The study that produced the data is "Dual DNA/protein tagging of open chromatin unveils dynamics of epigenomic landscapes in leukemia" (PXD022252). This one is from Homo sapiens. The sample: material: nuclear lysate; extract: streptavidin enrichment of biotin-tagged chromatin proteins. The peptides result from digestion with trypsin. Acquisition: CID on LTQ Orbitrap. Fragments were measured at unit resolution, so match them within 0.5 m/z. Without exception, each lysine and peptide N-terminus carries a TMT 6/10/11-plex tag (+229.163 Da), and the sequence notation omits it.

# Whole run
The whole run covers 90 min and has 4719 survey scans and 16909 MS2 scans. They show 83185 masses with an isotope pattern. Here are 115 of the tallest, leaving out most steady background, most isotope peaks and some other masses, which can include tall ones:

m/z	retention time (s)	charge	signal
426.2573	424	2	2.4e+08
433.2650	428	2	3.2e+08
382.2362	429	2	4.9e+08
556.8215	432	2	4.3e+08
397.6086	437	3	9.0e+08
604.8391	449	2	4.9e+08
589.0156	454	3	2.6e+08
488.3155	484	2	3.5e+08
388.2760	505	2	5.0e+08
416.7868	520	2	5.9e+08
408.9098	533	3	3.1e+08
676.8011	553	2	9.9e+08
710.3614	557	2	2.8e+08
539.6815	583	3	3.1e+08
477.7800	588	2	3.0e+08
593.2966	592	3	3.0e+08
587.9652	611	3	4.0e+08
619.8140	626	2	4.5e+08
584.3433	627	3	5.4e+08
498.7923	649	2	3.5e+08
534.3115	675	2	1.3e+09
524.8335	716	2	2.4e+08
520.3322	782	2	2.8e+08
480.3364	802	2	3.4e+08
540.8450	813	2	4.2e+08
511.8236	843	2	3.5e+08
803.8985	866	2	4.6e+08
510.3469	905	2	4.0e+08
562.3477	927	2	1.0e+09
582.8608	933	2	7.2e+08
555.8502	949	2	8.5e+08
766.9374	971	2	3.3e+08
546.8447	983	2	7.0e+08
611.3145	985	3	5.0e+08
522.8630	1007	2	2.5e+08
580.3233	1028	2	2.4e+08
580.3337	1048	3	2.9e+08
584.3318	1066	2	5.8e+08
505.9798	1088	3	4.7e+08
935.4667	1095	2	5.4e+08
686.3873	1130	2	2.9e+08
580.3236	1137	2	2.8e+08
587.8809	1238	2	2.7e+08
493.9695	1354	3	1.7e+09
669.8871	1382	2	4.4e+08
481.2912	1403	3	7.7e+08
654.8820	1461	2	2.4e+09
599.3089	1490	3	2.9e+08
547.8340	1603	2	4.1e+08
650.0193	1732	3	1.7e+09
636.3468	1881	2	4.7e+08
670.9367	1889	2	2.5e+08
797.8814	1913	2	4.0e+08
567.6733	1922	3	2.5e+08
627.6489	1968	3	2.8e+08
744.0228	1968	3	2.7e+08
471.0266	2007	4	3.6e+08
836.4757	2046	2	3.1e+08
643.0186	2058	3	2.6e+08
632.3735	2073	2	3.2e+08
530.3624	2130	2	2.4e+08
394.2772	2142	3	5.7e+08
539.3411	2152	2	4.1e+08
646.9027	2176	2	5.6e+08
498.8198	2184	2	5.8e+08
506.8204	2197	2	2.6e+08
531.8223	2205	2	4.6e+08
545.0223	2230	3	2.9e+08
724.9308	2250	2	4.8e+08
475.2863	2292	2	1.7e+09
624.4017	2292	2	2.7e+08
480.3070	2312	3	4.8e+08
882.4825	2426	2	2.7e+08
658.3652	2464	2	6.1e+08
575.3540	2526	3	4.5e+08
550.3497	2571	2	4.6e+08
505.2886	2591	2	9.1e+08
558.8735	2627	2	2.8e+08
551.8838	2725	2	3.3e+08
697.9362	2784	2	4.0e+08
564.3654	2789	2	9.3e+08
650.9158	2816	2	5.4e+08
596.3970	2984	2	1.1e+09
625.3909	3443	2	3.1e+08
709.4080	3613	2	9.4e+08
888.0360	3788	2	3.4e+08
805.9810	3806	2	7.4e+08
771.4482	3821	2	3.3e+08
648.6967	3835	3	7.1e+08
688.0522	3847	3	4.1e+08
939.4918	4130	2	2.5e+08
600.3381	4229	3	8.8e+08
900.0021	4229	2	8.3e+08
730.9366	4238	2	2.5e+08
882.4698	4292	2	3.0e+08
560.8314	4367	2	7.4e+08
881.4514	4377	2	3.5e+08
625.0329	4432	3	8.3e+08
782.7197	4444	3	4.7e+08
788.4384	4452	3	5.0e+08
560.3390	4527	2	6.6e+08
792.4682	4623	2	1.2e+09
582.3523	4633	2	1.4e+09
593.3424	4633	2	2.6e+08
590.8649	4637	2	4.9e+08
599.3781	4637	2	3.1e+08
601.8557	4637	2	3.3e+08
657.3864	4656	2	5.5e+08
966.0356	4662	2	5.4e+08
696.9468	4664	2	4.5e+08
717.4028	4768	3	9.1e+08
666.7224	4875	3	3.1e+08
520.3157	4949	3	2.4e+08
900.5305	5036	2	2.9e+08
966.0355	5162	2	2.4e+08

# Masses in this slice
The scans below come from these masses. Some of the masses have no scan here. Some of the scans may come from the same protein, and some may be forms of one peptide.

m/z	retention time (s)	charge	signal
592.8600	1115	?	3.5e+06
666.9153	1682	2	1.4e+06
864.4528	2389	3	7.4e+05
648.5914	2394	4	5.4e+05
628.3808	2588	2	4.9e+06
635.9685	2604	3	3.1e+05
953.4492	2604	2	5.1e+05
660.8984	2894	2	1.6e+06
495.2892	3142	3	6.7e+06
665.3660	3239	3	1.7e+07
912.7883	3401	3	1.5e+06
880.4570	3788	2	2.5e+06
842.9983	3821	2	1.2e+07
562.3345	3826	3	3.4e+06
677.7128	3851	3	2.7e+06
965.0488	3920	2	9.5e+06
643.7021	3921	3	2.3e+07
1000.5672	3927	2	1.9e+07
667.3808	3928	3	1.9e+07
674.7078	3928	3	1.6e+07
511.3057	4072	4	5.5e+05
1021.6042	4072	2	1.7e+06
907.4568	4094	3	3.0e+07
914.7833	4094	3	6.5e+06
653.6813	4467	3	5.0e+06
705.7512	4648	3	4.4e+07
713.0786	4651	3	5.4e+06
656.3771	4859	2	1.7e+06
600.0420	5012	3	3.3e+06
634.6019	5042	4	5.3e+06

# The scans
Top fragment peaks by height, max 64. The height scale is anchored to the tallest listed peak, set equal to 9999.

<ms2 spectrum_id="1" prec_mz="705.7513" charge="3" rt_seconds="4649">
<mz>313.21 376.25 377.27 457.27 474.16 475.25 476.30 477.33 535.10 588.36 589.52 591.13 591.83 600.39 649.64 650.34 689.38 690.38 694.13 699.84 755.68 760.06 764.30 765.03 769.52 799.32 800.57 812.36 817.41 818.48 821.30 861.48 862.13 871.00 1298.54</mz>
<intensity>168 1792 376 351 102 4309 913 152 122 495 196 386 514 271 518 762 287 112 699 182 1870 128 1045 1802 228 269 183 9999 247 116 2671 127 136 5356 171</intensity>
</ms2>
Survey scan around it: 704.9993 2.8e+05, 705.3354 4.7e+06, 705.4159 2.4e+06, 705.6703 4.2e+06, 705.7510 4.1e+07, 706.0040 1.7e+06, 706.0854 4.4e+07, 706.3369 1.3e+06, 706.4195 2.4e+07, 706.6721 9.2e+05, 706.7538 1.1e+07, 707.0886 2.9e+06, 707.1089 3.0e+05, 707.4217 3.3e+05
Best candidate: NSGPALTESLVQTLVK [0.90]
Peak annotations: 376.25 (y1), 475.25 (y2), 588.36 (y3), 689.38 (y4), 817.41 (y5), 769.52 (b6), 600.39 (b10^2), 650.34 (b11^2), 764.30 (b13^2), 821.30 (b14^2), 457.27 (y2-18), 799.32 (y5-18), 591.13 (b10-18^2), 755.68 (b13-18^2), 812.36 (b14-18^2), 377.27 (y1+i), 476.30 (y2+i), 589.52 (y3+i), 690.38 (y4+i), 818.48 (y5+i)

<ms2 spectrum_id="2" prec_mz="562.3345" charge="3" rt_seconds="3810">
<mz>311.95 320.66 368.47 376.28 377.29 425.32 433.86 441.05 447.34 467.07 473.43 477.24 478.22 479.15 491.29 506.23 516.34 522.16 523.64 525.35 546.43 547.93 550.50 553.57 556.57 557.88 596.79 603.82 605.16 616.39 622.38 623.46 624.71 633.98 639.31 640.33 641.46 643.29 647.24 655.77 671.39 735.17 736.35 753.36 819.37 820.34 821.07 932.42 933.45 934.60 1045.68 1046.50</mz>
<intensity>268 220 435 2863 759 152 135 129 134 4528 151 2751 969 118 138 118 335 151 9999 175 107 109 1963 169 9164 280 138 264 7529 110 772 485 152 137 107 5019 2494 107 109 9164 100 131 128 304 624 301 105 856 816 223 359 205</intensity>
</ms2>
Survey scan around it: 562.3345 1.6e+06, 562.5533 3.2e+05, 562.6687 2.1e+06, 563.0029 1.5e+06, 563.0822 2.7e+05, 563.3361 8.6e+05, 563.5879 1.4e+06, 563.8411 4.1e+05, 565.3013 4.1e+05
Best candidate: TYPVEILYTK [0.99]
Peak annotations: 376.28 (y1), 477.24 (y2), 640.33 (y3), 320.66 (y3^2), 753.36 (y4), 819.37 (b5), 932.42 (b6), 467.07 (b6^2), 1045.68 (b7), 523.64 (b7^2), 605.16 (b8^2), 655.77 (b9^2), 622.38 (y3-18), 556.57 (precursor-18^3), 478.22 (y2+i), 641.46 (y3+i), 820.34 (b5+i), 1046.50 (b7+i)

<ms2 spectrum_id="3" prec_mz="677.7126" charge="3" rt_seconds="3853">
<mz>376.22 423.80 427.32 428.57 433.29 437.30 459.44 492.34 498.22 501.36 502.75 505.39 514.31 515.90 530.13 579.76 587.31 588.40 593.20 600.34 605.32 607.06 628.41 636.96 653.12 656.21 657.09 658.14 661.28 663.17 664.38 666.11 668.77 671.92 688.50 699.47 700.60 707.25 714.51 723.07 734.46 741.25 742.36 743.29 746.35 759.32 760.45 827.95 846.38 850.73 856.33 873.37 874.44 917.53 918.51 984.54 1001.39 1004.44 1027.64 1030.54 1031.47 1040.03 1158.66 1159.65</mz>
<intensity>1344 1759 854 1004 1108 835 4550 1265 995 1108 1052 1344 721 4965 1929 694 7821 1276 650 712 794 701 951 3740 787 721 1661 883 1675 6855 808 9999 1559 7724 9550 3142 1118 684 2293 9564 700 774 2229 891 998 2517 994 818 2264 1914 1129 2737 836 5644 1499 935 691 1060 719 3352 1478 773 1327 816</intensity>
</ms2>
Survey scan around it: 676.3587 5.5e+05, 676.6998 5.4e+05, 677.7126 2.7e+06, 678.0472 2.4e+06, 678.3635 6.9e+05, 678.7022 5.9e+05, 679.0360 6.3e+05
Best candidate: IEQVFALQNATGD[Dehydrated]GK [0.65]; or IEQVFALQNAT[Dehydrated]GDGK [0.20]
The site of the modification is ambiguous.
Peak annotations (best match): 376.22 (y1), 433.29 (y2), 530.13 (y3), 587.31 (y4), 688.50 (y5), 759.32 (y6), 873.37 (y7), 437.30 (y7^2), 1001.39 (y8), 501.36 (y8^2), 593.20 (y10^2), 600.34 (b3), 699.47 (b4), 846.38 (b5), 917.53 (b6), 459.44 (b6^2), 1030.54 (b7), 515.90 (b7^2), 1158.66 (b8), 579.76 (b8^2), 636.96 (b9^2), 723.07 (b11^2), 741.25 (y6-18), 856.33 (y7-17), 492.34 (y8-18^2), 707.25 (y12-18^2), 742.36 (y6-17 or b12-18^2), 671.92 (precursor-18^3), 588.40 (y4+i), 700.60 (b4+i), 760.45 (y6+i), 874.44 (y7+i), 918.51 (b6+i), 1031.47 (b7+i), 1159.65 (b8+i)

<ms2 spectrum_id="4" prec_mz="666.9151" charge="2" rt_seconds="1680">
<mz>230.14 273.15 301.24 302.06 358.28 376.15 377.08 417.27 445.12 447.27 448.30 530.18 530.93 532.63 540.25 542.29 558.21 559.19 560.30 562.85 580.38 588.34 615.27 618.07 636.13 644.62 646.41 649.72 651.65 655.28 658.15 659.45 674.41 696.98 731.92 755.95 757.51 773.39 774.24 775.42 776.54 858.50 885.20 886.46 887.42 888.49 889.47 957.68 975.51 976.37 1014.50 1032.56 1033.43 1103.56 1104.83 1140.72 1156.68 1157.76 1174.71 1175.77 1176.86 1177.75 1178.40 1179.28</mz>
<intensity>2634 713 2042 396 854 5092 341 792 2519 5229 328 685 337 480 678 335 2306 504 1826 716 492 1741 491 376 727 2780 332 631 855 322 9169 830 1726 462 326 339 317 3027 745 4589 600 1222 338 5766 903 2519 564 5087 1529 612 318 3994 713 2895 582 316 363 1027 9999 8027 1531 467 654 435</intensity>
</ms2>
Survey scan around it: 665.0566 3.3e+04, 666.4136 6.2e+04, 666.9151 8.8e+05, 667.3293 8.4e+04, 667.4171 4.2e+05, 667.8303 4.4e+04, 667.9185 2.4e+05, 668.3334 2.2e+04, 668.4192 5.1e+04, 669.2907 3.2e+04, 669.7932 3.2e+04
Best candidate: AGSLTNLAK [0.99]
Peak annotations: 376.15 (y1), 447.27 (y2), 560.30 (y3), 674.41 (y4), 775.42 (y5), 888.49 (y6), 975.51 (y7), 1032.56 (y8), 301.24 (b1), 445.12 (b3), 558.21 (b4), 659.45 (b5), 773.39 (b6), 886.46 (b7), 542.29 (y3-18), 757.51 (y5-18), 1014.50 (y8-18), 540.25 (b4-18), 273.15 (a1), 417.27 (a3), 858.50 (a7), 358.28 (b2 or y1-18), 658.15 (precursor-18^2), 377.08 (y1+i), 448.30 (y2+i), 559.19 (b4+i), 774.24 (b6+i), 776.54 (y5+i), 887.42 (b7+i), 889.47 (y6+i), 976.37 (y7+i), 1033.43 (y8+i)

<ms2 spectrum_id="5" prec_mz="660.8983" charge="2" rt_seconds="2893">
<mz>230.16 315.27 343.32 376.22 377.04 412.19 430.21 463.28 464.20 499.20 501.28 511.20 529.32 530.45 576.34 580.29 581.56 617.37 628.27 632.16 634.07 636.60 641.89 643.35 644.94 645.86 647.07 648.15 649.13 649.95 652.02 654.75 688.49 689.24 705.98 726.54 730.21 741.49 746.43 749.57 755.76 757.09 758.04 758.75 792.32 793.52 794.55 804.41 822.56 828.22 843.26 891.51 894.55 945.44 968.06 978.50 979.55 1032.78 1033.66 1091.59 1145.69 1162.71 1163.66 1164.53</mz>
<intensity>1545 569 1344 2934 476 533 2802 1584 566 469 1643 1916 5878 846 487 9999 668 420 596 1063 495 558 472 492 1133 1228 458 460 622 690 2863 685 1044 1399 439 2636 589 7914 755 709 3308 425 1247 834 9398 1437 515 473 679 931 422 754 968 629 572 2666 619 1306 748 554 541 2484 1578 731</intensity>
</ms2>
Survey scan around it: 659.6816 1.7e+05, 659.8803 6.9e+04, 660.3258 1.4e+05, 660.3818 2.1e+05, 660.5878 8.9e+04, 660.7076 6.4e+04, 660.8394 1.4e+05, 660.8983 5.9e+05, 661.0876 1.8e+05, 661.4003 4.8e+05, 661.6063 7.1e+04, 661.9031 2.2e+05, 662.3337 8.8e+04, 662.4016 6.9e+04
Best candidate: LSVPDGFK [0.70]
Peak annotations: 376.22 (y1), 580.29 (y3), 792.32 (y5), 891.51 (y6), 978.50 (y7), 343.32 (b1), 430.21 (b2), 529.32 (b3), 741.49 (b5), 945.44 (b7), 412.19 (b2-18), 511.20 (b3-18), 315.27 (a1), 501.28 (a3), 652.02 (precursor-18^2), 377.04 (y1+i), 530.45 (b3+i), 793.52 (y5+i), 979.55 (y7+i)

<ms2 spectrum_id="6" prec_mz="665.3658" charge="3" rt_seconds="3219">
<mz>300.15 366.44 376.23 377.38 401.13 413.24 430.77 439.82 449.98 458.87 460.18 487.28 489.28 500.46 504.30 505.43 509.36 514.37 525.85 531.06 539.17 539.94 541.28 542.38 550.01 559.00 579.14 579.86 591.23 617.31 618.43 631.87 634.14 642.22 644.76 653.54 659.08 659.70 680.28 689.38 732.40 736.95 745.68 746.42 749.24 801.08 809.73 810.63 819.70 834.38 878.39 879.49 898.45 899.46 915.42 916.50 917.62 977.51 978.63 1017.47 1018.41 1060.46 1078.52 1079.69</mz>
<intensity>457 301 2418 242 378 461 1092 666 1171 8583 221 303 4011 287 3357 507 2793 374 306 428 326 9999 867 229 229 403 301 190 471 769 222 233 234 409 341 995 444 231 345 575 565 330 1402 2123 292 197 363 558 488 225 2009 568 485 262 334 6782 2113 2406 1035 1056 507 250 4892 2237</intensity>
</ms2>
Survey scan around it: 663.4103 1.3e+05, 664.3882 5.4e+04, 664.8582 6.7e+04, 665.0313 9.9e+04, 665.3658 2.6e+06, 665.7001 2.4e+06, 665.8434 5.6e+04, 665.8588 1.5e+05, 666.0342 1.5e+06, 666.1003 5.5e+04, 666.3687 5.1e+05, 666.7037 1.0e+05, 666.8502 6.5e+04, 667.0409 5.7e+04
Best candidate: DVFASEVTPSDLQK [0.99]
Peak annotations: 376.23 (y1), 504.30 (y2), 617.31 (y3), 732.40 (y4), 916.50 (y6), 458.87 (y6^2), 1017.47 (y7), 509.36 (y7^2), 591.23 (b3), 878.39 (b6), 977.51 (b7), 489.28 (b7^2), 1078.52 (b8), 539.94 (b8^2), 631.87 (b10^2), 689.38 (b11^2), 745.68 (b12^2), 487.28 (y2-17), 898.45 (y6-18), 1060.46 (b8-18), 377.38 (y1+i), 505.43 (y2+i), 618.43 (y3+i), 879.49 (b6+i), 917.62 (y6+i), 978.63 (b7+i), 1018.41 (y7+i), 1079.69 (b8+i)

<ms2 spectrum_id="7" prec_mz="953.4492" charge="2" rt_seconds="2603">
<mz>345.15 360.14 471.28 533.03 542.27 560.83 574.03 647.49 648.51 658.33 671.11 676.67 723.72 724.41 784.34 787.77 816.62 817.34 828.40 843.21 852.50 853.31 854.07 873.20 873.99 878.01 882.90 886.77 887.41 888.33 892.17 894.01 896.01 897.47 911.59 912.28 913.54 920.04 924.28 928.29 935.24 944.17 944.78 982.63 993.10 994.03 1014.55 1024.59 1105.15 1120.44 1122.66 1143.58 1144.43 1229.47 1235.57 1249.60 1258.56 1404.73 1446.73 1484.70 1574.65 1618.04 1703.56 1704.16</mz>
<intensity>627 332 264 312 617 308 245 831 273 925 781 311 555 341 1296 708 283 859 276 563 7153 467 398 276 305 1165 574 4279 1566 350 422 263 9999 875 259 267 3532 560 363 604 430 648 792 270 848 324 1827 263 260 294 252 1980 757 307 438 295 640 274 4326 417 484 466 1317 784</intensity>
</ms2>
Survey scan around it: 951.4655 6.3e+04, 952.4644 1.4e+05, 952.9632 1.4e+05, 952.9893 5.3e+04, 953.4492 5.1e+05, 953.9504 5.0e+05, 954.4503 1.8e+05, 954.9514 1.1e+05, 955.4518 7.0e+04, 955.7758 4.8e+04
Best candidate: QLAELETEDGMQESP [0.99]
Peak annotations: 892.17 (y8), 993.10 (y9), 1235.57 (y11), 471.28 (b2), 542.27 (b3), 784.34 (b5), 913.54 (b6), 1014.55 (b7), 1143.58 (b8), 1258.56 (b9), 1446.73 (b11), 1574.65 (b12), 1703.56 (b13), 994.03 (y9+i), 1144.43 (b8+i)

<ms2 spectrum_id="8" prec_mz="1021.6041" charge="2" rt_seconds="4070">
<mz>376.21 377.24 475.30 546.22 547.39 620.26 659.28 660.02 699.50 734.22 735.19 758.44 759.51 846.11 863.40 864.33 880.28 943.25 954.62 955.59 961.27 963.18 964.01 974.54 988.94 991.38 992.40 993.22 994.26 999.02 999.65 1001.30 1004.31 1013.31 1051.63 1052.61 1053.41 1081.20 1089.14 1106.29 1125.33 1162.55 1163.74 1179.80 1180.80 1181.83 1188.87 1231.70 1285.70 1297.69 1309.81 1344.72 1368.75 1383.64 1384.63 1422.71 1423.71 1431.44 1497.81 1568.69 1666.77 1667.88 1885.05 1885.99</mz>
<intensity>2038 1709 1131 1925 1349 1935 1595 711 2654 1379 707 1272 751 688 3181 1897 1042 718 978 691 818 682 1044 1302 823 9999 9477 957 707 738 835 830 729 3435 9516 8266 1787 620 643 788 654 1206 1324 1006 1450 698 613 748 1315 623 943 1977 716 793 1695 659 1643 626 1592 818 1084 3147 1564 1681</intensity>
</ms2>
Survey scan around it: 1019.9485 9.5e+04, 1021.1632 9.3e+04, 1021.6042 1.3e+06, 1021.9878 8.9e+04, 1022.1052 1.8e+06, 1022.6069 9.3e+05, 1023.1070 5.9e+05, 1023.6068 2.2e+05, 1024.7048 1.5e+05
Best candidate: FSGVNEQPPVVLAVK [0.99]
Peak annotations: 376.21 (y1), 475.30 (y2), 546.22 (y3), 659.28 (y4), 758.44 (y5), 954.62 (y7), 1051.63 (y8), 1179.80 (y9), 1422.71 (y11), 620.26 (b4), 734.22 (b5), 863.40 (b6), 991.38 (b7), 1383.64 (b11), 1666.77 (b14), 1162.55 (y9-17), 1013.31 (precursor-17^2), 735.19 (b5+i), 759.51 (y5+i), 864.33 (b6+i), 955.59 (y7+i)

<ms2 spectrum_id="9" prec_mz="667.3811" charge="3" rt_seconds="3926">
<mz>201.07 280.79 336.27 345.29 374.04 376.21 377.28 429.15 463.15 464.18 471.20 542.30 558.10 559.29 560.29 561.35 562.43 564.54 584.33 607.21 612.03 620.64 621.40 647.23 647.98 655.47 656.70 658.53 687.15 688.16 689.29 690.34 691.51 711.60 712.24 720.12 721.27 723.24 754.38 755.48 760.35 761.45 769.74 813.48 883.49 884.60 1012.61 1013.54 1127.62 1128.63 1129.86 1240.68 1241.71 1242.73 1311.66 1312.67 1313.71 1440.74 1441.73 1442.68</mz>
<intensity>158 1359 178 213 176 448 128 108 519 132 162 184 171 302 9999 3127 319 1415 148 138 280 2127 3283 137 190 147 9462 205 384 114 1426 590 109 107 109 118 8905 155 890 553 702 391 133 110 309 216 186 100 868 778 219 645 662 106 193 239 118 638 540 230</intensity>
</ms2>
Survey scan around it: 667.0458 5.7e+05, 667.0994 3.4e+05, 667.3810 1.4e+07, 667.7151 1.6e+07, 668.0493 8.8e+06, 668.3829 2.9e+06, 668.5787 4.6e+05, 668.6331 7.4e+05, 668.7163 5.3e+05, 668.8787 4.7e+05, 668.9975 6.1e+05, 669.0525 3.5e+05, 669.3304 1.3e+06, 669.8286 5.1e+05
Best candidate: LQLGIEEDLAEPSK [0.99]
Peak annotations: 376.21 (y1), 463.15 (y2), 560.29 (y3), 280.79 (y3^2), 689.29 (y4), 345.29 (y4^2), 760.35 (y5), 559.29 (y8^2), 584.33 (b3), 754.38 (b5), 883.49 (b6), 1127.62 (b8), 564.54 (b8^2), 1240.68 (b9), 620.64 (b9^2), 1311.66 (b10), 656.70 (b10^2), 1440.74 (b11), 721.27 (b11^2), 612.03 (b9-18^2), 377.28 (y1+i), 464.18 (y2+i), 561.35 (y3+i), 690.34 (y4+i), 755.48 (b5+i), 761.45 (y5+i), 884.60 (b6+i), 1128.63 (b8+i), 1441.73 (b11+i)

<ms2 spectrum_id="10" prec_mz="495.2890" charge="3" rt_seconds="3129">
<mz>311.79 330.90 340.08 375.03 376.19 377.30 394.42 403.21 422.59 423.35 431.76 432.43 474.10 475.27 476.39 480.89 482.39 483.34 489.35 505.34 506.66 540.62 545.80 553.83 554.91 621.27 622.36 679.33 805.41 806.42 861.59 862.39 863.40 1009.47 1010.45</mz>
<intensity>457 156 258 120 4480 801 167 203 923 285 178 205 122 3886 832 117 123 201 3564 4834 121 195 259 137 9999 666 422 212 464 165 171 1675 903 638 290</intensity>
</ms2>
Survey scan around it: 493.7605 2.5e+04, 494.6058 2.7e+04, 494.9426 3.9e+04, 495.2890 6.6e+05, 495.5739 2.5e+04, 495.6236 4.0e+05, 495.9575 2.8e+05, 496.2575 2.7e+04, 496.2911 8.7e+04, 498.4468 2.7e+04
Best candidate: YIDPSGFVK [0.99]
Peak annotations: 376.19 (y1), 475.27 (y2), 311.79 (y3^2), 679.33 (y4), 340.08 (y4^2), 432.43 (y6^2), 621.27 (b3), 805.41 (b5), 403.21 (b5^2), 862.39 (b6), 1009.47 (b7), 505.34 (b7^2), 554.91 (b8^2), 422.59 (b6-18^2), 545.80 (b8-18^2), 489.35 (precursor-18^3), 377.30 (y1+i), 476.39 (y2+i), 806.42 (b5+i), 1010.45 (b7+i)

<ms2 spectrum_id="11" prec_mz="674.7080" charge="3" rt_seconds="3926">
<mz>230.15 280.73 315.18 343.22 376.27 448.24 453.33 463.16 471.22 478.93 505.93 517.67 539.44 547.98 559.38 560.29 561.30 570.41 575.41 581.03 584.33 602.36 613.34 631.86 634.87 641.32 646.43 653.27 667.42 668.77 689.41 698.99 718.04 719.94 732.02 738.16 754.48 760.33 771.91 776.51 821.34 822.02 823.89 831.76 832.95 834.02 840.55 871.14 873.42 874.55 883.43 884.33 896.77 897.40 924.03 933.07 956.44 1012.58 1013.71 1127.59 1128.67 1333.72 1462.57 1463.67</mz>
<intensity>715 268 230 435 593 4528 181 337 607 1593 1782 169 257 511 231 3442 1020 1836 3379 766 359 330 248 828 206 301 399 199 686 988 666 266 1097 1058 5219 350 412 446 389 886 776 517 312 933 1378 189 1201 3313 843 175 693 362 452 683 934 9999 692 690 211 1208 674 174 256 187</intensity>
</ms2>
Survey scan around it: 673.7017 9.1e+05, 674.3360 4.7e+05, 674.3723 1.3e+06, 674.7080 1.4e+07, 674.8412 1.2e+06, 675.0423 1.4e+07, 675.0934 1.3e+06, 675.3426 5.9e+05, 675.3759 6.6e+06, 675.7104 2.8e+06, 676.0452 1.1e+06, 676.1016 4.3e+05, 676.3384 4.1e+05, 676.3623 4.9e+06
Compared with scan 9, the neutral mass is about 21.98 Da heavier. Shared peaks include that scan's b5, b6, y1, y2, y3, y3^2, y4 and y5. Moved by the same mass, divided by the ion's charge: that scan's b8^2 to 575.41, b9^2 to 631.86, b10 to 1333.72, b10^2 to 667.42, b11 to 1462.57.
Best candidate: LQLGIEEDLAEPSK, carrying a sodium ion in place of a proton (+21.982 Da) at an undetermined site [0.90]
Peak annotations: 376.27 (y1), 463.16 (y2), 560.29 (y3), 280.73 (y3^2), 689.41 (y4), 760.33 (y5), 873.42 (y6), 505.93 (y7^2), 570.41 (y8^2), 634.87 (y9^2), 719.94 (y11^2), 776.51 (y12^2), 840.55 (y13^2), 343.22 (b1), 471.22 (b2), 584.33 (b3), 641.32 (b4), 754.48 (b5), 883.43 (b6), 1012.58 (b7), 575.41 (b8^2), 631.86 (b9^2), 1333.72 (b10), 667.42 (b10^2), 1462.57 (b11), 732.02 (b11^2), 823.89 (b13^2), 315.18 (a1), 613.34 (a4), 831.76 (y13-18^2 or y13-17^2), 668.77 (precursor-18^3), 561.30 (y3+i), 874.55 (y6+i), 884.33 (b6+i), 1013.71 (b7+i), 1463.67 (b11+i)

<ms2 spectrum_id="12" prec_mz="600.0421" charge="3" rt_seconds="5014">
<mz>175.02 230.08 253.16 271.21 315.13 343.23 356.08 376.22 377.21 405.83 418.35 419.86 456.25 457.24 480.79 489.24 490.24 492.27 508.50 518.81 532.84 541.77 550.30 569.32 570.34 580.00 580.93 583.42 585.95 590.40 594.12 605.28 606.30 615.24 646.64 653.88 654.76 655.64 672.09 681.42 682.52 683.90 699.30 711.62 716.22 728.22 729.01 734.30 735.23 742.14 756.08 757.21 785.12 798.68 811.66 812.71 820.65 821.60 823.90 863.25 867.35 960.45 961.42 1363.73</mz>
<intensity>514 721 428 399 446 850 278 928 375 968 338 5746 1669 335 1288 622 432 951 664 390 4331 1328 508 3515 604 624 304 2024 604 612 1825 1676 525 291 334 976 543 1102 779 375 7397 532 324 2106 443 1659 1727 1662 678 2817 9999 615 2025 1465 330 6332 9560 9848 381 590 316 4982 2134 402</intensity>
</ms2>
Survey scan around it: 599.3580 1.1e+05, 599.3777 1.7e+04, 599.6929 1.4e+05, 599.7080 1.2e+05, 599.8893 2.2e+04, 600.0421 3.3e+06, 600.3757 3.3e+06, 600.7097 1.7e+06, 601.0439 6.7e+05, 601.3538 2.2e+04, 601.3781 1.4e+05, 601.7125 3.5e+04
Best candidate: LLILRPEELGFLR [0.99]
Peak annotations: 175.02 (y1), 492.27 (y4), 605.28 (y5), 734.30 (y6), 863.25 (y7), 960.45 (y8), 480.79 (y8^2), 615.24 (y10^2), 672.09 (y11^2), 728.22 (y12^2), 343.23 (b1), 456.25 (b2), 569.32 (b3), 419.86 (b5^2), 532.84 (b7^2), 653.88 (b9^2), 1363.73 (b10), 756.08 (b11^2), 812.71 (b12^2), 821.60 (b5-17), 315.13 (a1), 682.52 (b10^2 or b4), 594.12 (precursor-18^3), 457.24 (b2+i), 570.34 (b3+i), 735.23 (y6+i), 961.42 (y8+i)

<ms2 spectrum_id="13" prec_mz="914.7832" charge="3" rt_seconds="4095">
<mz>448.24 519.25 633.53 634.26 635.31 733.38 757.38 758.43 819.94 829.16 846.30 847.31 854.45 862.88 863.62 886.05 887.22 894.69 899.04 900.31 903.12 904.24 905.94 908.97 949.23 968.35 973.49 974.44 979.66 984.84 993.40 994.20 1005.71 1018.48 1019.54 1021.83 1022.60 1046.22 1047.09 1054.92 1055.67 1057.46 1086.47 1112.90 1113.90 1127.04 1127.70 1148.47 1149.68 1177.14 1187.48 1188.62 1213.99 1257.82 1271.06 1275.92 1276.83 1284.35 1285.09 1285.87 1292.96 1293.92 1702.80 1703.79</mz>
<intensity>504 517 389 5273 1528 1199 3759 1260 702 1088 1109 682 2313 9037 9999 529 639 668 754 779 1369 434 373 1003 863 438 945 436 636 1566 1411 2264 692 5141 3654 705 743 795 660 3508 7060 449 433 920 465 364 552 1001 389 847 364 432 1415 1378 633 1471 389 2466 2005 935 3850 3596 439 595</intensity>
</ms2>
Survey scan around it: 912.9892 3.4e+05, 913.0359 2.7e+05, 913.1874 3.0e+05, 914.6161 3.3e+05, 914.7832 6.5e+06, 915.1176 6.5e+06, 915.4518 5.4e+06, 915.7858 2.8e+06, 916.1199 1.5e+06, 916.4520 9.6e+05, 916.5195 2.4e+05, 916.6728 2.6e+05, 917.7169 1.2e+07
Best candidate: SMADVLGDGGNSSLTISEGPIVSER with a sodium ion in place of a proton (+21.982 Da) (unlocalised) [0.90]
Peak annotations: 757.38 (y7), 973.49 (y9), 1086.47 (y10), 1187.48 (y11), 1702.80 (y17), 949.23 (y19^2), 1005.71 (y20^2), 1054.92 (y21^2), 1112.90 (y22^2), 1148.47 (y23^2), 1213.99 (y24^2), 448.24 (b2), 519.25 (b3), 634.26 (b4), 733.38 (b5), 846.30 (b6), 829.16 (b15^2), 993.40 (b18^2), 1127.04 (b21^2), 1284.35 (b24^2), 819.94 (b15-18^2), 908.97 (precursor-18^3), 635.31 (b4+i), 758.43 (y7+i), 847.31 (b6+i), 974.44 (y9+i)

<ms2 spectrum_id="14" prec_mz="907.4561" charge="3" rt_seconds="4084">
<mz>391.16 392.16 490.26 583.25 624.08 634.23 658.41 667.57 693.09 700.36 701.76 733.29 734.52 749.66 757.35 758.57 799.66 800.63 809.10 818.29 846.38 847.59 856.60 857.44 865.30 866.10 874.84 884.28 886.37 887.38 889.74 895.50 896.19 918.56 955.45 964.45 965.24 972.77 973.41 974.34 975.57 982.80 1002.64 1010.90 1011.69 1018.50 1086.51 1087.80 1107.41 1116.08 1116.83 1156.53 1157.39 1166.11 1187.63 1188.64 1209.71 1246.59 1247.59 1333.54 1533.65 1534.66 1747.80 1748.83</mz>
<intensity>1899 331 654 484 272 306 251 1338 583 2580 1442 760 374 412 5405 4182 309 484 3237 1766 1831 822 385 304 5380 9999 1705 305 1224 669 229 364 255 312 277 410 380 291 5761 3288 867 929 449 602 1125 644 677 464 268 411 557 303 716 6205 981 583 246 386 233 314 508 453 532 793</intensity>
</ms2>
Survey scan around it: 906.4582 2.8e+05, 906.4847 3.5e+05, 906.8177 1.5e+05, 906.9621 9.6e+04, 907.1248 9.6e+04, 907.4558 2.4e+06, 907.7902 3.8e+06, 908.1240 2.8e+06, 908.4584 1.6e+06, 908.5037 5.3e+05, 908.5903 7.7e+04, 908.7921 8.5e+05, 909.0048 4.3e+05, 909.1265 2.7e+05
Relative to scan 13, the neutral mass is about 21.98 Da lighter. Shared peaks include that scan's b4, b5, b6, y7, y9, y10 and y11. Moved by the same mass, divided by the ion's charge: that scan's b15^2 to 818.29, b18^2 to 982.80, b21^2 to 1116.08.
Best candidate: SMADVLGDGGNSSLTISEGPIVSER [0.99]
Peak annotations: 391.16 (y3), 490.26 (y4), 700.36 (y6), 757.35 (y7), 886.37 (y8), 973.41 (y9), 1086.51 (y10), 1187.63 (y11), 634.23 (b4), 733.29 (b5), 846.38 (b6), 1018.50 (b8), 1246.59 (b11), 1333.54 (b12), 667.57 (b12^2), 1533.65 (b14), 818.29 (b15^2), 1747.80 (b16), 874.84 (b16^2), 982.80 (b18^2), 1010.90 (b19^2), 1116.08 (b21^2), 955.45 (y9-18), 658.41 (b12-18^2), 701.76 (b13-18^2), 809.10 (b15-18^2), 865.30 (b16-18^2), 1156.53 (b22-18^2), 392.16 (y3+i), 887.38 (y8+i), 974.34 (y9+i), 1188.64 (y11+i), 1247.59 (b11+i), 1534.66 (b14+i)

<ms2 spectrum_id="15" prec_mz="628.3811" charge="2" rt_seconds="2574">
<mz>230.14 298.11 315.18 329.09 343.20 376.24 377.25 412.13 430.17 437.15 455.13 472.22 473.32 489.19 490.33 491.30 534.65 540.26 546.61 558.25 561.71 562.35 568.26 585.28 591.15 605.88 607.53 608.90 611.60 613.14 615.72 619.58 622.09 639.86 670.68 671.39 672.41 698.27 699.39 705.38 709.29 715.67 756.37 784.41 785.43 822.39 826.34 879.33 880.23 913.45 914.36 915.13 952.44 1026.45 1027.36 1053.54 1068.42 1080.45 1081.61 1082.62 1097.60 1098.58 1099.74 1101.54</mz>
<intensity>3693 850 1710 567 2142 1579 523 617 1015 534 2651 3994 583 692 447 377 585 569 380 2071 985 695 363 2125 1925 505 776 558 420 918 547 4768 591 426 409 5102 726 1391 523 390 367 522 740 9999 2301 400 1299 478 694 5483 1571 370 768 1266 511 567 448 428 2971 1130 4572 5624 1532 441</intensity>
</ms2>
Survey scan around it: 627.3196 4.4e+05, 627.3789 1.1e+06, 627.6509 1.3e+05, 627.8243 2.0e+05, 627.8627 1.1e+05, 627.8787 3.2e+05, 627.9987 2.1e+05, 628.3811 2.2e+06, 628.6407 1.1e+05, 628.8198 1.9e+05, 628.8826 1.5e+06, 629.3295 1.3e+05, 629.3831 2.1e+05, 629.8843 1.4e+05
Best candidate: LSQLLPAER [0.99]
Peak annotations: 472.22 (y4), 585.28 (y5), 698.27 (y6), 826.34 (y7), 913.45 (y8), 343.20 (b1), 430.17 (b2), 558.25 (b3), 671.39 (b4), 784.41 (b5), 952.44 (b7), 1081.61 (b8), 455.13 (y4-17), 568.26 (y5-17), 412.13 (b2-18), 540.26 (b3-18), 315.18 (a1), 619.58 (precursor-18^2), 473.32 (y4+i), 672.41 (b4+i), 699.39 (y6+i), 785.43 (b5+i), 914.36 (y8+i), 1082.62 (b8+i)

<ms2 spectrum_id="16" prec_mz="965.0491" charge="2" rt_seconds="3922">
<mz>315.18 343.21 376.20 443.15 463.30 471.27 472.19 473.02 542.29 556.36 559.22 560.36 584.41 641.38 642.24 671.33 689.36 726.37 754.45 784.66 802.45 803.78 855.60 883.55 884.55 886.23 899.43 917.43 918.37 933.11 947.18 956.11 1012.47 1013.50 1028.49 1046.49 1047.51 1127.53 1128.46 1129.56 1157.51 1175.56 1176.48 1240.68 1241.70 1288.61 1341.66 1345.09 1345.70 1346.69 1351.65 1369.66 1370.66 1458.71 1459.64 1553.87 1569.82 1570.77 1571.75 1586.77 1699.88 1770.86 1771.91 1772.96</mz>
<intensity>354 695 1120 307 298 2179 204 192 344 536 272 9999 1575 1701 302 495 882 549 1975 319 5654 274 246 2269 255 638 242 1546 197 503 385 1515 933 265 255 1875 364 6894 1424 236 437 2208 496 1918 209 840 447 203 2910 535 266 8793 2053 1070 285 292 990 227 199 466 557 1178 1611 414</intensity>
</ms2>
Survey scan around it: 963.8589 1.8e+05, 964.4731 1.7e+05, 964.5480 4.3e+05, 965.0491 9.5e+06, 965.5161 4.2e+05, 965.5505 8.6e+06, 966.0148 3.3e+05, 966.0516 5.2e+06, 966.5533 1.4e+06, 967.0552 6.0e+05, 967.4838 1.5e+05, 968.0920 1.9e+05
Best candidate: LQLGIEEDLEPSK [0.99]
Peak annotations: 376.20 (y1), 463.30 (y2), 560.36 (y3), 689.36 (y4), 802.45 (y5), 917.43 (y6), 1046.49 (y7), 1175.56 (y8), 1288.61 (y9), 1345.70 (y10), 1458.71 (y11), 1586.77 (y12), 343.21 (b1), 471.27 (b2), 584.41 (b3), 641.38 (b4), 754.45 (b5), 883.55 (b6), 1012.47 (b7), 1127.53 (b8), 1240.68 (b9), 1369.66 (b10), 1553.87 (b12), 542.29 (y3-18), 671.33 (y4-18), 899.43 (y6-18), 1028.49 (y7-18), 1157.51 (y8-18), 1569.82 (y12-17), 1351.65 (b10-18), 315.18 (a1), 443.15 (a2), 556.36 (a3), 726.37 (a5), 855.60 (a6), 1341.66 (a10), 956.11 (precursor-18^2), 472.19 (b2+i), 642.24 (b4+i), 884.55 (b6+i), 918.37 (y6+i), 1013.50 (b7+i), 1047.51 (y7+i), 1128.46 (b8+i), 1176.48 (y8+i), 1241.70 (b9+i), 1346.69 (y10+i), 1370.66 (b10+i), 1459.64 (y11+i), 1570.77 (y12-17+i)

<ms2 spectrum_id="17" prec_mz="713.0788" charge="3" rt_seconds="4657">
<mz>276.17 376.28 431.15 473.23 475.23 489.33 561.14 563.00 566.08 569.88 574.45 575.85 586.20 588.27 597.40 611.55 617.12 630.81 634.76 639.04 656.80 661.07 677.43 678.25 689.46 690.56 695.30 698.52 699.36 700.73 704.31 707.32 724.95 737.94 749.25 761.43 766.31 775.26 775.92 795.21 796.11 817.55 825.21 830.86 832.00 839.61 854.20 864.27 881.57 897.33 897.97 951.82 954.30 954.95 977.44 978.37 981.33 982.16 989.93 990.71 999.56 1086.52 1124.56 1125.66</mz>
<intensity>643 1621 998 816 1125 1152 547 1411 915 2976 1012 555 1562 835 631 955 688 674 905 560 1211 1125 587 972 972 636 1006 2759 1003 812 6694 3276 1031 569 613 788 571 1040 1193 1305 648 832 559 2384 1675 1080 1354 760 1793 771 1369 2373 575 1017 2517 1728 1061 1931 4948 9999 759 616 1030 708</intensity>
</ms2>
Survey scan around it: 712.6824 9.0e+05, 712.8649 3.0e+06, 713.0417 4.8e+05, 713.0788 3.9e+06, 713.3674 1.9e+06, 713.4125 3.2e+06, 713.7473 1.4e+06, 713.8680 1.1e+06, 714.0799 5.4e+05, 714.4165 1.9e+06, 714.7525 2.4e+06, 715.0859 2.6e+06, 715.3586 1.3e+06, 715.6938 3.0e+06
Best candidate: none found

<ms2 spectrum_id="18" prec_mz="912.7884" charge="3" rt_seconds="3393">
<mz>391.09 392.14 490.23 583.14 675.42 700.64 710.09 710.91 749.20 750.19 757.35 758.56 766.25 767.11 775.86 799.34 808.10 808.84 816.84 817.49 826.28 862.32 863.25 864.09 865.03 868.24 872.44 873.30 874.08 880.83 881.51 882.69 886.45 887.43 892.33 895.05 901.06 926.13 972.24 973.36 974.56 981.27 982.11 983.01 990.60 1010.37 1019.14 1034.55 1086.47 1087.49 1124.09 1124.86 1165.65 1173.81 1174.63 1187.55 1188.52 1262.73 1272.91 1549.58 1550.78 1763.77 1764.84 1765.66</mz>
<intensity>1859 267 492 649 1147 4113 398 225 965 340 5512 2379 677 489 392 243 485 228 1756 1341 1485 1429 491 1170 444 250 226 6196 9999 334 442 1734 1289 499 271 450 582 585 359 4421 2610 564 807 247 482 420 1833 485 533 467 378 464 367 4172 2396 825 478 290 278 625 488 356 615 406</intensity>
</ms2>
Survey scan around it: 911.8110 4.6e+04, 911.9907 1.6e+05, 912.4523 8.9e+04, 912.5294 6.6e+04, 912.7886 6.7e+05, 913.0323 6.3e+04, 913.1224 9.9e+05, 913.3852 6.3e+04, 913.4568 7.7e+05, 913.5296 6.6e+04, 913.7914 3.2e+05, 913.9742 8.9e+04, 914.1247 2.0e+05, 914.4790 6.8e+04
Against scan 14, the neutral mass is about 16.00 Da heavier. Shared peaks include scan 14's y3, y4, y7, y8, y9, y10 and y11. Shifted by that mass, divided by the ion's charge: that scan's b5 to 749.20, b6 to 862.32, b8 to 1034.55, b12^2 to 675.42, b14 to 1549.58.
Best candidate: SM[Oxidation]ADVLGDGGNSSLTISEGPIVSER [0.99]
Peak annotations: 391.09 (y3), 490.23 (y4), 757.35 (y7), 886.45 (y8), 973.36 (y9), 1086.47 (y10), 1187.55 (y11), 749.20 (b5), 862.32 (b6), 1034.55 (b8), 675.42 (b12^2), 1549.58 (b14), 826.28 (b15^2), 1763.77 (b16), 882.69 (b16^2), 990.60 (b18^2), 1019.14 (b19^2), 1124.09 (b21^2), 1173.81 (b22^2), 766.25 (b14-18^2), 816.84 (b15-18^2), 873.30 (b16-18^2), 392.14 (y3+i), 750.19 (b5+i), 863.25 (b6+i), 887.43 (y8+i), 974.56 (y9+i), 1087.49 (y10+i), 1188.52 (y11+i)

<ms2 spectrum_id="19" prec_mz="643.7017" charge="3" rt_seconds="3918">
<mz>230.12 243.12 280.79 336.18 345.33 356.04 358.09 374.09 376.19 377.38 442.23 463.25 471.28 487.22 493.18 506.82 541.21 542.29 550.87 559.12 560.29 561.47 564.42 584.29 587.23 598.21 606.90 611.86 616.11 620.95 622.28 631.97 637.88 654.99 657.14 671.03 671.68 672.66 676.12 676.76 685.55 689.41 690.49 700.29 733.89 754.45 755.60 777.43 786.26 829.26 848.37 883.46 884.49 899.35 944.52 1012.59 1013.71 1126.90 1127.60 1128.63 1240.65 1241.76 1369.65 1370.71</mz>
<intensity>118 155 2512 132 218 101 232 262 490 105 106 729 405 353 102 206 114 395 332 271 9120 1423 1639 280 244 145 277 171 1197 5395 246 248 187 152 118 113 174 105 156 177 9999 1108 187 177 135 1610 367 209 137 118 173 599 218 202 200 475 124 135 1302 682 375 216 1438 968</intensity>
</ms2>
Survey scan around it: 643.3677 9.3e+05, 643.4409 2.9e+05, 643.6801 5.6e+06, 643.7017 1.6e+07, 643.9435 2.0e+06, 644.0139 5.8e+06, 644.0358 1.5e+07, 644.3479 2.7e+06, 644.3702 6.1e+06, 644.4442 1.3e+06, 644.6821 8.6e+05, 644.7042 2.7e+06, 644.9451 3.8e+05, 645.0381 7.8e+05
The same neutral mass as scan 16, in a different charge state and at about the same time. Recurring here: scan 16's b7, b8, b9, b10, y1, y2, y3 and y4.
Best candidate: LQLGIEEDLEPSK [0.99]
Peak annotations: 376.19 (y1), 463.25 (y2), 560.29 (y3), 280.79 (y3^2), 689.41 (y4), 345.33 (y4^2), 471.28 (b2), 584.29 (b3), 754.45 (b5), 883.46 (b6), 1012.59 (b7), 506.82 (b7^2), 1127.60 (b8), 564.42 (b8^2), 1240.65 (b9), 620.95 (b9^2), 1369.65 (b10), 685.55 (b10^2), 777.43 (b12^2), 542.29 (y3-18), 899.35 (y6-18), 377.38 (y1+i), 561.47 (y3+i), 690.49 (y4+i), 755.60 (b5+i), 884.49 (b6+i), 1013.71 (b7+i), 1128.63 (b8+i), 1241.76 (b9+i), 1370.71 (b10+i)

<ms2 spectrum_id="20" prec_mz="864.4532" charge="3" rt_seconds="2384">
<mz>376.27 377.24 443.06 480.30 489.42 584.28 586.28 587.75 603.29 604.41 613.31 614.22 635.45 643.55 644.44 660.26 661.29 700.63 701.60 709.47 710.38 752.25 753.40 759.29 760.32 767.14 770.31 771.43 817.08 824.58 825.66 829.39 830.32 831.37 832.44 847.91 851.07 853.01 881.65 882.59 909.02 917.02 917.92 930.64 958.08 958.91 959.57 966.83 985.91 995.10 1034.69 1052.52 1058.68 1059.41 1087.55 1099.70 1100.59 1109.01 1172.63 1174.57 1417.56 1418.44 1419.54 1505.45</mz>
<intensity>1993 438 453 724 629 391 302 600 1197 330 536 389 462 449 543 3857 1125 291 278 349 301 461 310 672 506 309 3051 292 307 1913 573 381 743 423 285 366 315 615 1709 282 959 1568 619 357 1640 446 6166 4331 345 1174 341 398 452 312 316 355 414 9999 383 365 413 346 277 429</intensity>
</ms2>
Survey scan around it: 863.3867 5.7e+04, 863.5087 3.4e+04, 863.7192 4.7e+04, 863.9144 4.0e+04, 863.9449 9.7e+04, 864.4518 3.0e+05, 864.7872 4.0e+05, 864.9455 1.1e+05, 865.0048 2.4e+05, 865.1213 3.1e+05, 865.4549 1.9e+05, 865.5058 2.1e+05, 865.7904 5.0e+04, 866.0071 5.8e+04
Best candidate: NVGLSETQNGGMSQEAVGNIK [0.99]
Peak annotations: 376.27 (y1), 489.42 (y2), 603.29 (y3), 660.26 (y4), 759.29 (y5), 830.32 (y6), 959.57 (y7), 1087.55 (y8), 1174.57 (y9), 443.06 (b2), 613.31 (b4), 829.39 (b6), 1058.68 (b8), 1172.63 (b9), 1417.56 (b12), 709.47 (b12^2), 917.02 (b16^2), 966.83 (b17^2), 995.10 (b18^2), 1109.01 (b20^2), 586.28 (y3-17), 881.65 (b15^2 or y15^2), 377.24 (y1+i), 604.41 (y3+i), 661.29 (y4+i), 1418.44 (b12+i)

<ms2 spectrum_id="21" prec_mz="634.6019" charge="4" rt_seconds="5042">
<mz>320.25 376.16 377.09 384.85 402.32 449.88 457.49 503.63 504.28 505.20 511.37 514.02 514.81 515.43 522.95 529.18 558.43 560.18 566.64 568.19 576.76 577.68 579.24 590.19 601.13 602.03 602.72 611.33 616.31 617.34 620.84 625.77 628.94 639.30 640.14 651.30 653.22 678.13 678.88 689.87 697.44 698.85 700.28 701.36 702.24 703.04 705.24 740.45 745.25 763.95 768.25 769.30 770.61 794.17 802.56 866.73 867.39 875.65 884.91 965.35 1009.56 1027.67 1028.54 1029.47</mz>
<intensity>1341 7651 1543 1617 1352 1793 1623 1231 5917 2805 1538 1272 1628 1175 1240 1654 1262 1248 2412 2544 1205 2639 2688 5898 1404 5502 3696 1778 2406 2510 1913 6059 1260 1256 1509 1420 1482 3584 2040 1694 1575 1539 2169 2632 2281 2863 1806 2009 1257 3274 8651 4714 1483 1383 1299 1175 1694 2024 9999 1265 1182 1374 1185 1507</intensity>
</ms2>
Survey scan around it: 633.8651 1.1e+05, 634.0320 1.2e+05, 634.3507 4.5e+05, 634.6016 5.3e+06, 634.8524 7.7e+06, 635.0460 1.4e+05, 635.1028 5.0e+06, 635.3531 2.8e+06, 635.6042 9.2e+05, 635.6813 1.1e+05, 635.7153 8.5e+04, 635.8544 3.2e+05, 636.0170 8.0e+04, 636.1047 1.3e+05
Best candidate: LPAGAEPYEFVSLEWLQK [0.99]
Peak annotations: 376.16 (y1), 504.28 (y2), 617.34 (y3), 402.32 (y4^2), 616.31 (y8^2), 689.87 (y9^2), 884.91 (y12^2), 568.19 (b4), 639.30 (b5), 768.25 (b6), 579.24 (b9^2), 802.56 (b13^2), 611.33 (a5), 377.09 (y1+i), 769.30 (b6+i)

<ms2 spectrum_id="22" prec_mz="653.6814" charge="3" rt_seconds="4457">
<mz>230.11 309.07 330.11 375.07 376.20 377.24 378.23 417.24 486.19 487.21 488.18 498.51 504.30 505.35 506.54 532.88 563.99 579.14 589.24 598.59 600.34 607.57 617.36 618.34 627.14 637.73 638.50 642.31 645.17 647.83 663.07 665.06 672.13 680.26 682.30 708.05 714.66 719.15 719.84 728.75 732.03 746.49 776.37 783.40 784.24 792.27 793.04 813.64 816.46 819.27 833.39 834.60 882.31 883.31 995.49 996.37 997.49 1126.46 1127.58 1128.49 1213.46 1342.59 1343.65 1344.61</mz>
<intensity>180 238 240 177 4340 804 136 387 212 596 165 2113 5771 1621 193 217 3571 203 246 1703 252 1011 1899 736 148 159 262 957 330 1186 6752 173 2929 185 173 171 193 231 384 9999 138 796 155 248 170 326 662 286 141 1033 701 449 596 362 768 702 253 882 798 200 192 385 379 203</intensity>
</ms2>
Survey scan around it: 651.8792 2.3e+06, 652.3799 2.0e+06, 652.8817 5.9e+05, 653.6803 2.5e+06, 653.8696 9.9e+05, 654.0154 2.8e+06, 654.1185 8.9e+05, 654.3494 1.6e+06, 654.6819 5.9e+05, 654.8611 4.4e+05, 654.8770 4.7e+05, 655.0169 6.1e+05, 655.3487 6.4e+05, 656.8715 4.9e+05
Best candidate: FMATSDLMSELQK [0.99]
Peak annotations: 376.20 (y1), 504.30 (y2), 617.36 (y3), 309.07 (y3^2), 746.49 (y4), 833.39 (y5), 417.24 (y5^2), 579.14 (b3), 680.26 (b4), 882.31 (b6), 995.49 (b7), 498.51 (b7^2), 1126.46 (b8), 563.99 (b8^2), 607.57 (b9^2), 1342.59 (b10), 672.13 (b10^2), 728.75 (b11^2), 486.19 (y2-18), 487.21 (y2-17), 600.34 (y3-17), 663.07 (b10-18^2), 598.59 (b9-18^2 or b9-17^2), 647.83 (precursor-18^3), 488.18 (y2-17+i), 505.35 (y2+i), 618.34 (y3+i), 883.31 (b6+i), 1127.58 (b8+i), 1343.65 (b10+i)

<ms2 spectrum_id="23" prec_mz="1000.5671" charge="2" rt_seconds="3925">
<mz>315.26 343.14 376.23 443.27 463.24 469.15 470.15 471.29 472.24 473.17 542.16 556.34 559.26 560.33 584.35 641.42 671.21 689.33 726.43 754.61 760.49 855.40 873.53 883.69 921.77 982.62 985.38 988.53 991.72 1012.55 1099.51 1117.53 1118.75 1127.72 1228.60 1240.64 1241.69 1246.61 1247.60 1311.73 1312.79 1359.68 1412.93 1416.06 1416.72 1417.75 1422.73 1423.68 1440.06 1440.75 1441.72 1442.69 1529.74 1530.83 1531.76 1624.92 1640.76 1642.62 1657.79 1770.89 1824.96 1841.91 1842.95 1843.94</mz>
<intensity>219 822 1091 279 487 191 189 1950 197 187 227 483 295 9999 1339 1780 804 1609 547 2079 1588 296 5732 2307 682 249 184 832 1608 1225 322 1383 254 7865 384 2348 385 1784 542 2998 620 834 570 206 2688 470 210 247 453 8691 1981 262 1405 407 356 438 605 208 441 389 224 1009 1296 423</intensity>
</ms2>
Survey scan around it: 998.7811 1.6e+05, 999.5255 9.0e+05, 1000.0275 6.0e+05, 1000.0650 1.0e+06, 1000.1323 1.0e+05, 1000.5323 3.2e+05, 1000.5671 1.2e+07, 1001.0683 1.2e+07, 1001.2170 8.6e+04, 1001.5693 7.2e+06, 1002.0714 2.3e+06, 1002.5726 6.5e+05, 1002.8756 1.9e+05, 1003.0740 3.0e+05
The same neutral mass as scan 9, in a different charge state and at about the same time. The peaks in common include scan 9's b10, b11, y1, y2, y3, y4, y5 and y8^2.
Best candidate: LQLGIEEDLAEPSK [0.99]
Peak annotations: 376.23 (y1), 463.24 (y2), 560.33 (y3), 689.33 (y4), 760.49 (y5), 873.53 (y6), 988.53 (y7), 1117.53 (y8), 559.26 (y8^2), 1246.61 (y9), 1359.68 (y10), 1416.72 (y11), 1529.74 (y12), 1657.79 (y13), 343.14 (b1), 471.29 (b2), 584.35 (b3), 641.42 (b4), 754.61 (b5), 883.69 (b6), 1012.55 (b7), 1127.72 (b8), 1240.64 (b9), 1311.73 (b10), 1440.75 (b11), 1624.92 (b13), 1099.51 (y8-18), 1228.60 (y9-18), 1640.76 (y13-17), 1422.73 (b11-18), 1423.68 (b11-17), 315.26 (a1), 443.27 (a2), 556.34 (a3), 726.43 (a5), 991.72 (precursor-18^2), 472.24 (b2+i), 1241.69 (b9+i), 1247.60 (y9+i), 1312.79 (b10+i), 1417.75 (y11+i), 1441.72 (b11+i), 1530.83 (y12+i)

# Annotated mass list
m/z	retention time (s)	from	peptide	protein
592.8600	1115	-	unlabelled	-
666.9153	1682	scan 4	AGSLTNLAK	NOP56
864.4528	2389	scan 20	NVGLSETQNGGMSQEAVGNIK	DDX18
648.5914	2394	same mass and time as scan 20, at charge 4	NVGLSETQNGGMSQEAVGNIK	DDX18
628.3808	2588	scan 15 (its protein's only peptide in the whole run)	LSQLLPAER	SNX15 (rests on one peptide)
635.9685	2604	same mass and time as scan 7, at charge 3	QLAELETEDGMQESP	MTMR9
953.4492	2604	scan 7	QLAELETEDGMQESP	MTMR9
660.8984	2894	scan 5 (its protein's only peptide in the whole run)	LSVPDGFK (uncertain)	SLC4A1, if the peptide is right (rests on one peptide)
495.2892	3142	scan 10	YIDPSGFVK	USP48
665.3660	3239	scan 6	DVFASEVTPSDLQK	AHCTF1
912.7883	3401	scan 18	SM[Oxidation]ADVLGDGGNSSLTISEGPIVSER	AHCTF1
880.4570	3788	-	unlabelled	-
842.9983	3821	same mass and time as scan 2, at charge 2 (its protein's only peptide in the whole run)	TYPVEILYTK	DHX8 (rests on one peptide)
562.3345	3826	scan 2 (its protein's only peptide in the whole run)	TYPVEILYTK	DHX8 (rests on one peptide)
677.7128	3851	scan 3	IEQVFALQNATGD[Dehydrated]GK (site uncertain)	NSD3
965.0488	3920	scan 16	LQLGIEEDLEPSK	a variant or close relative of USP48
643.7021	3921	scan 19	LQLGIEEDLEPSK	a variant or close relative of USP48
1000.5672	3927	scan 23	LQLGIEEDLAEPSK	USP48
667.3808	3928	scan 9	LQLGIEEDLAEPSK	USP48
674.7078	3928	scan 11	LQLGIEEDLAEPSK and a sodium ion in place of a proton (+21.982 Da), position not fixed by the fragments	USP48
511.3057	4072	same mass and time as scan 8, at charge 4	FSGVNEQPPVVLAVK	AHCTF1
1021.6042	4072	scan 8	FSGVNEQPPVVLAVK	AHCTF1
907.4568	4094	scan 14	SMADVLGDGGNSSLTISEGPIVSER	AHCTF1
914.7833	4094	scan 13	SMADVLGDGGNSSLTISEGPIVSER with a sodium ion in place of a proton (+21.982 Da); the site is not settled	AHCTF1
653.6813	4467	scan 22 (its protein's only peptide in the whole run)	FMATSDLMSELQK	CAND2 (rests on one peptide)
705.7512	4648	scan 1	NSGPALTESLVQTLVK	CDK12
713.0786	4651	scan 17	unlabelled	-
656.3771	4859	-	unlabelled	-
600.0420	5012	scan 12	LLILRPEELGFLR	DDX18
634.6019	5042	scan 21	LPAGAEPYEFVSLEWLQK	USP48

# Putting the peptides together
- Scans 6, 8, 13, 14 and 18: 3 peptides of Protein ELYS (AHCTF1, Q8WYP5). These scans cover residues 70-84, 1362-1375 and 1452-1476 of its 2266 residues.
- Scans 9, 10, 11, 16, 19, 21 and 23: 4 peptides of Ubiquitin carboxyl-terminal hydrolase 48 (USP48, Q86UV5) or of its close relatives.
- Scans 12 and 20: 2 peptides of ATP-dependent RNA helicase DDX18 (DDX18, Q9NVP1). These scans cover residues 62-82 and 527-539 of its 670 residues.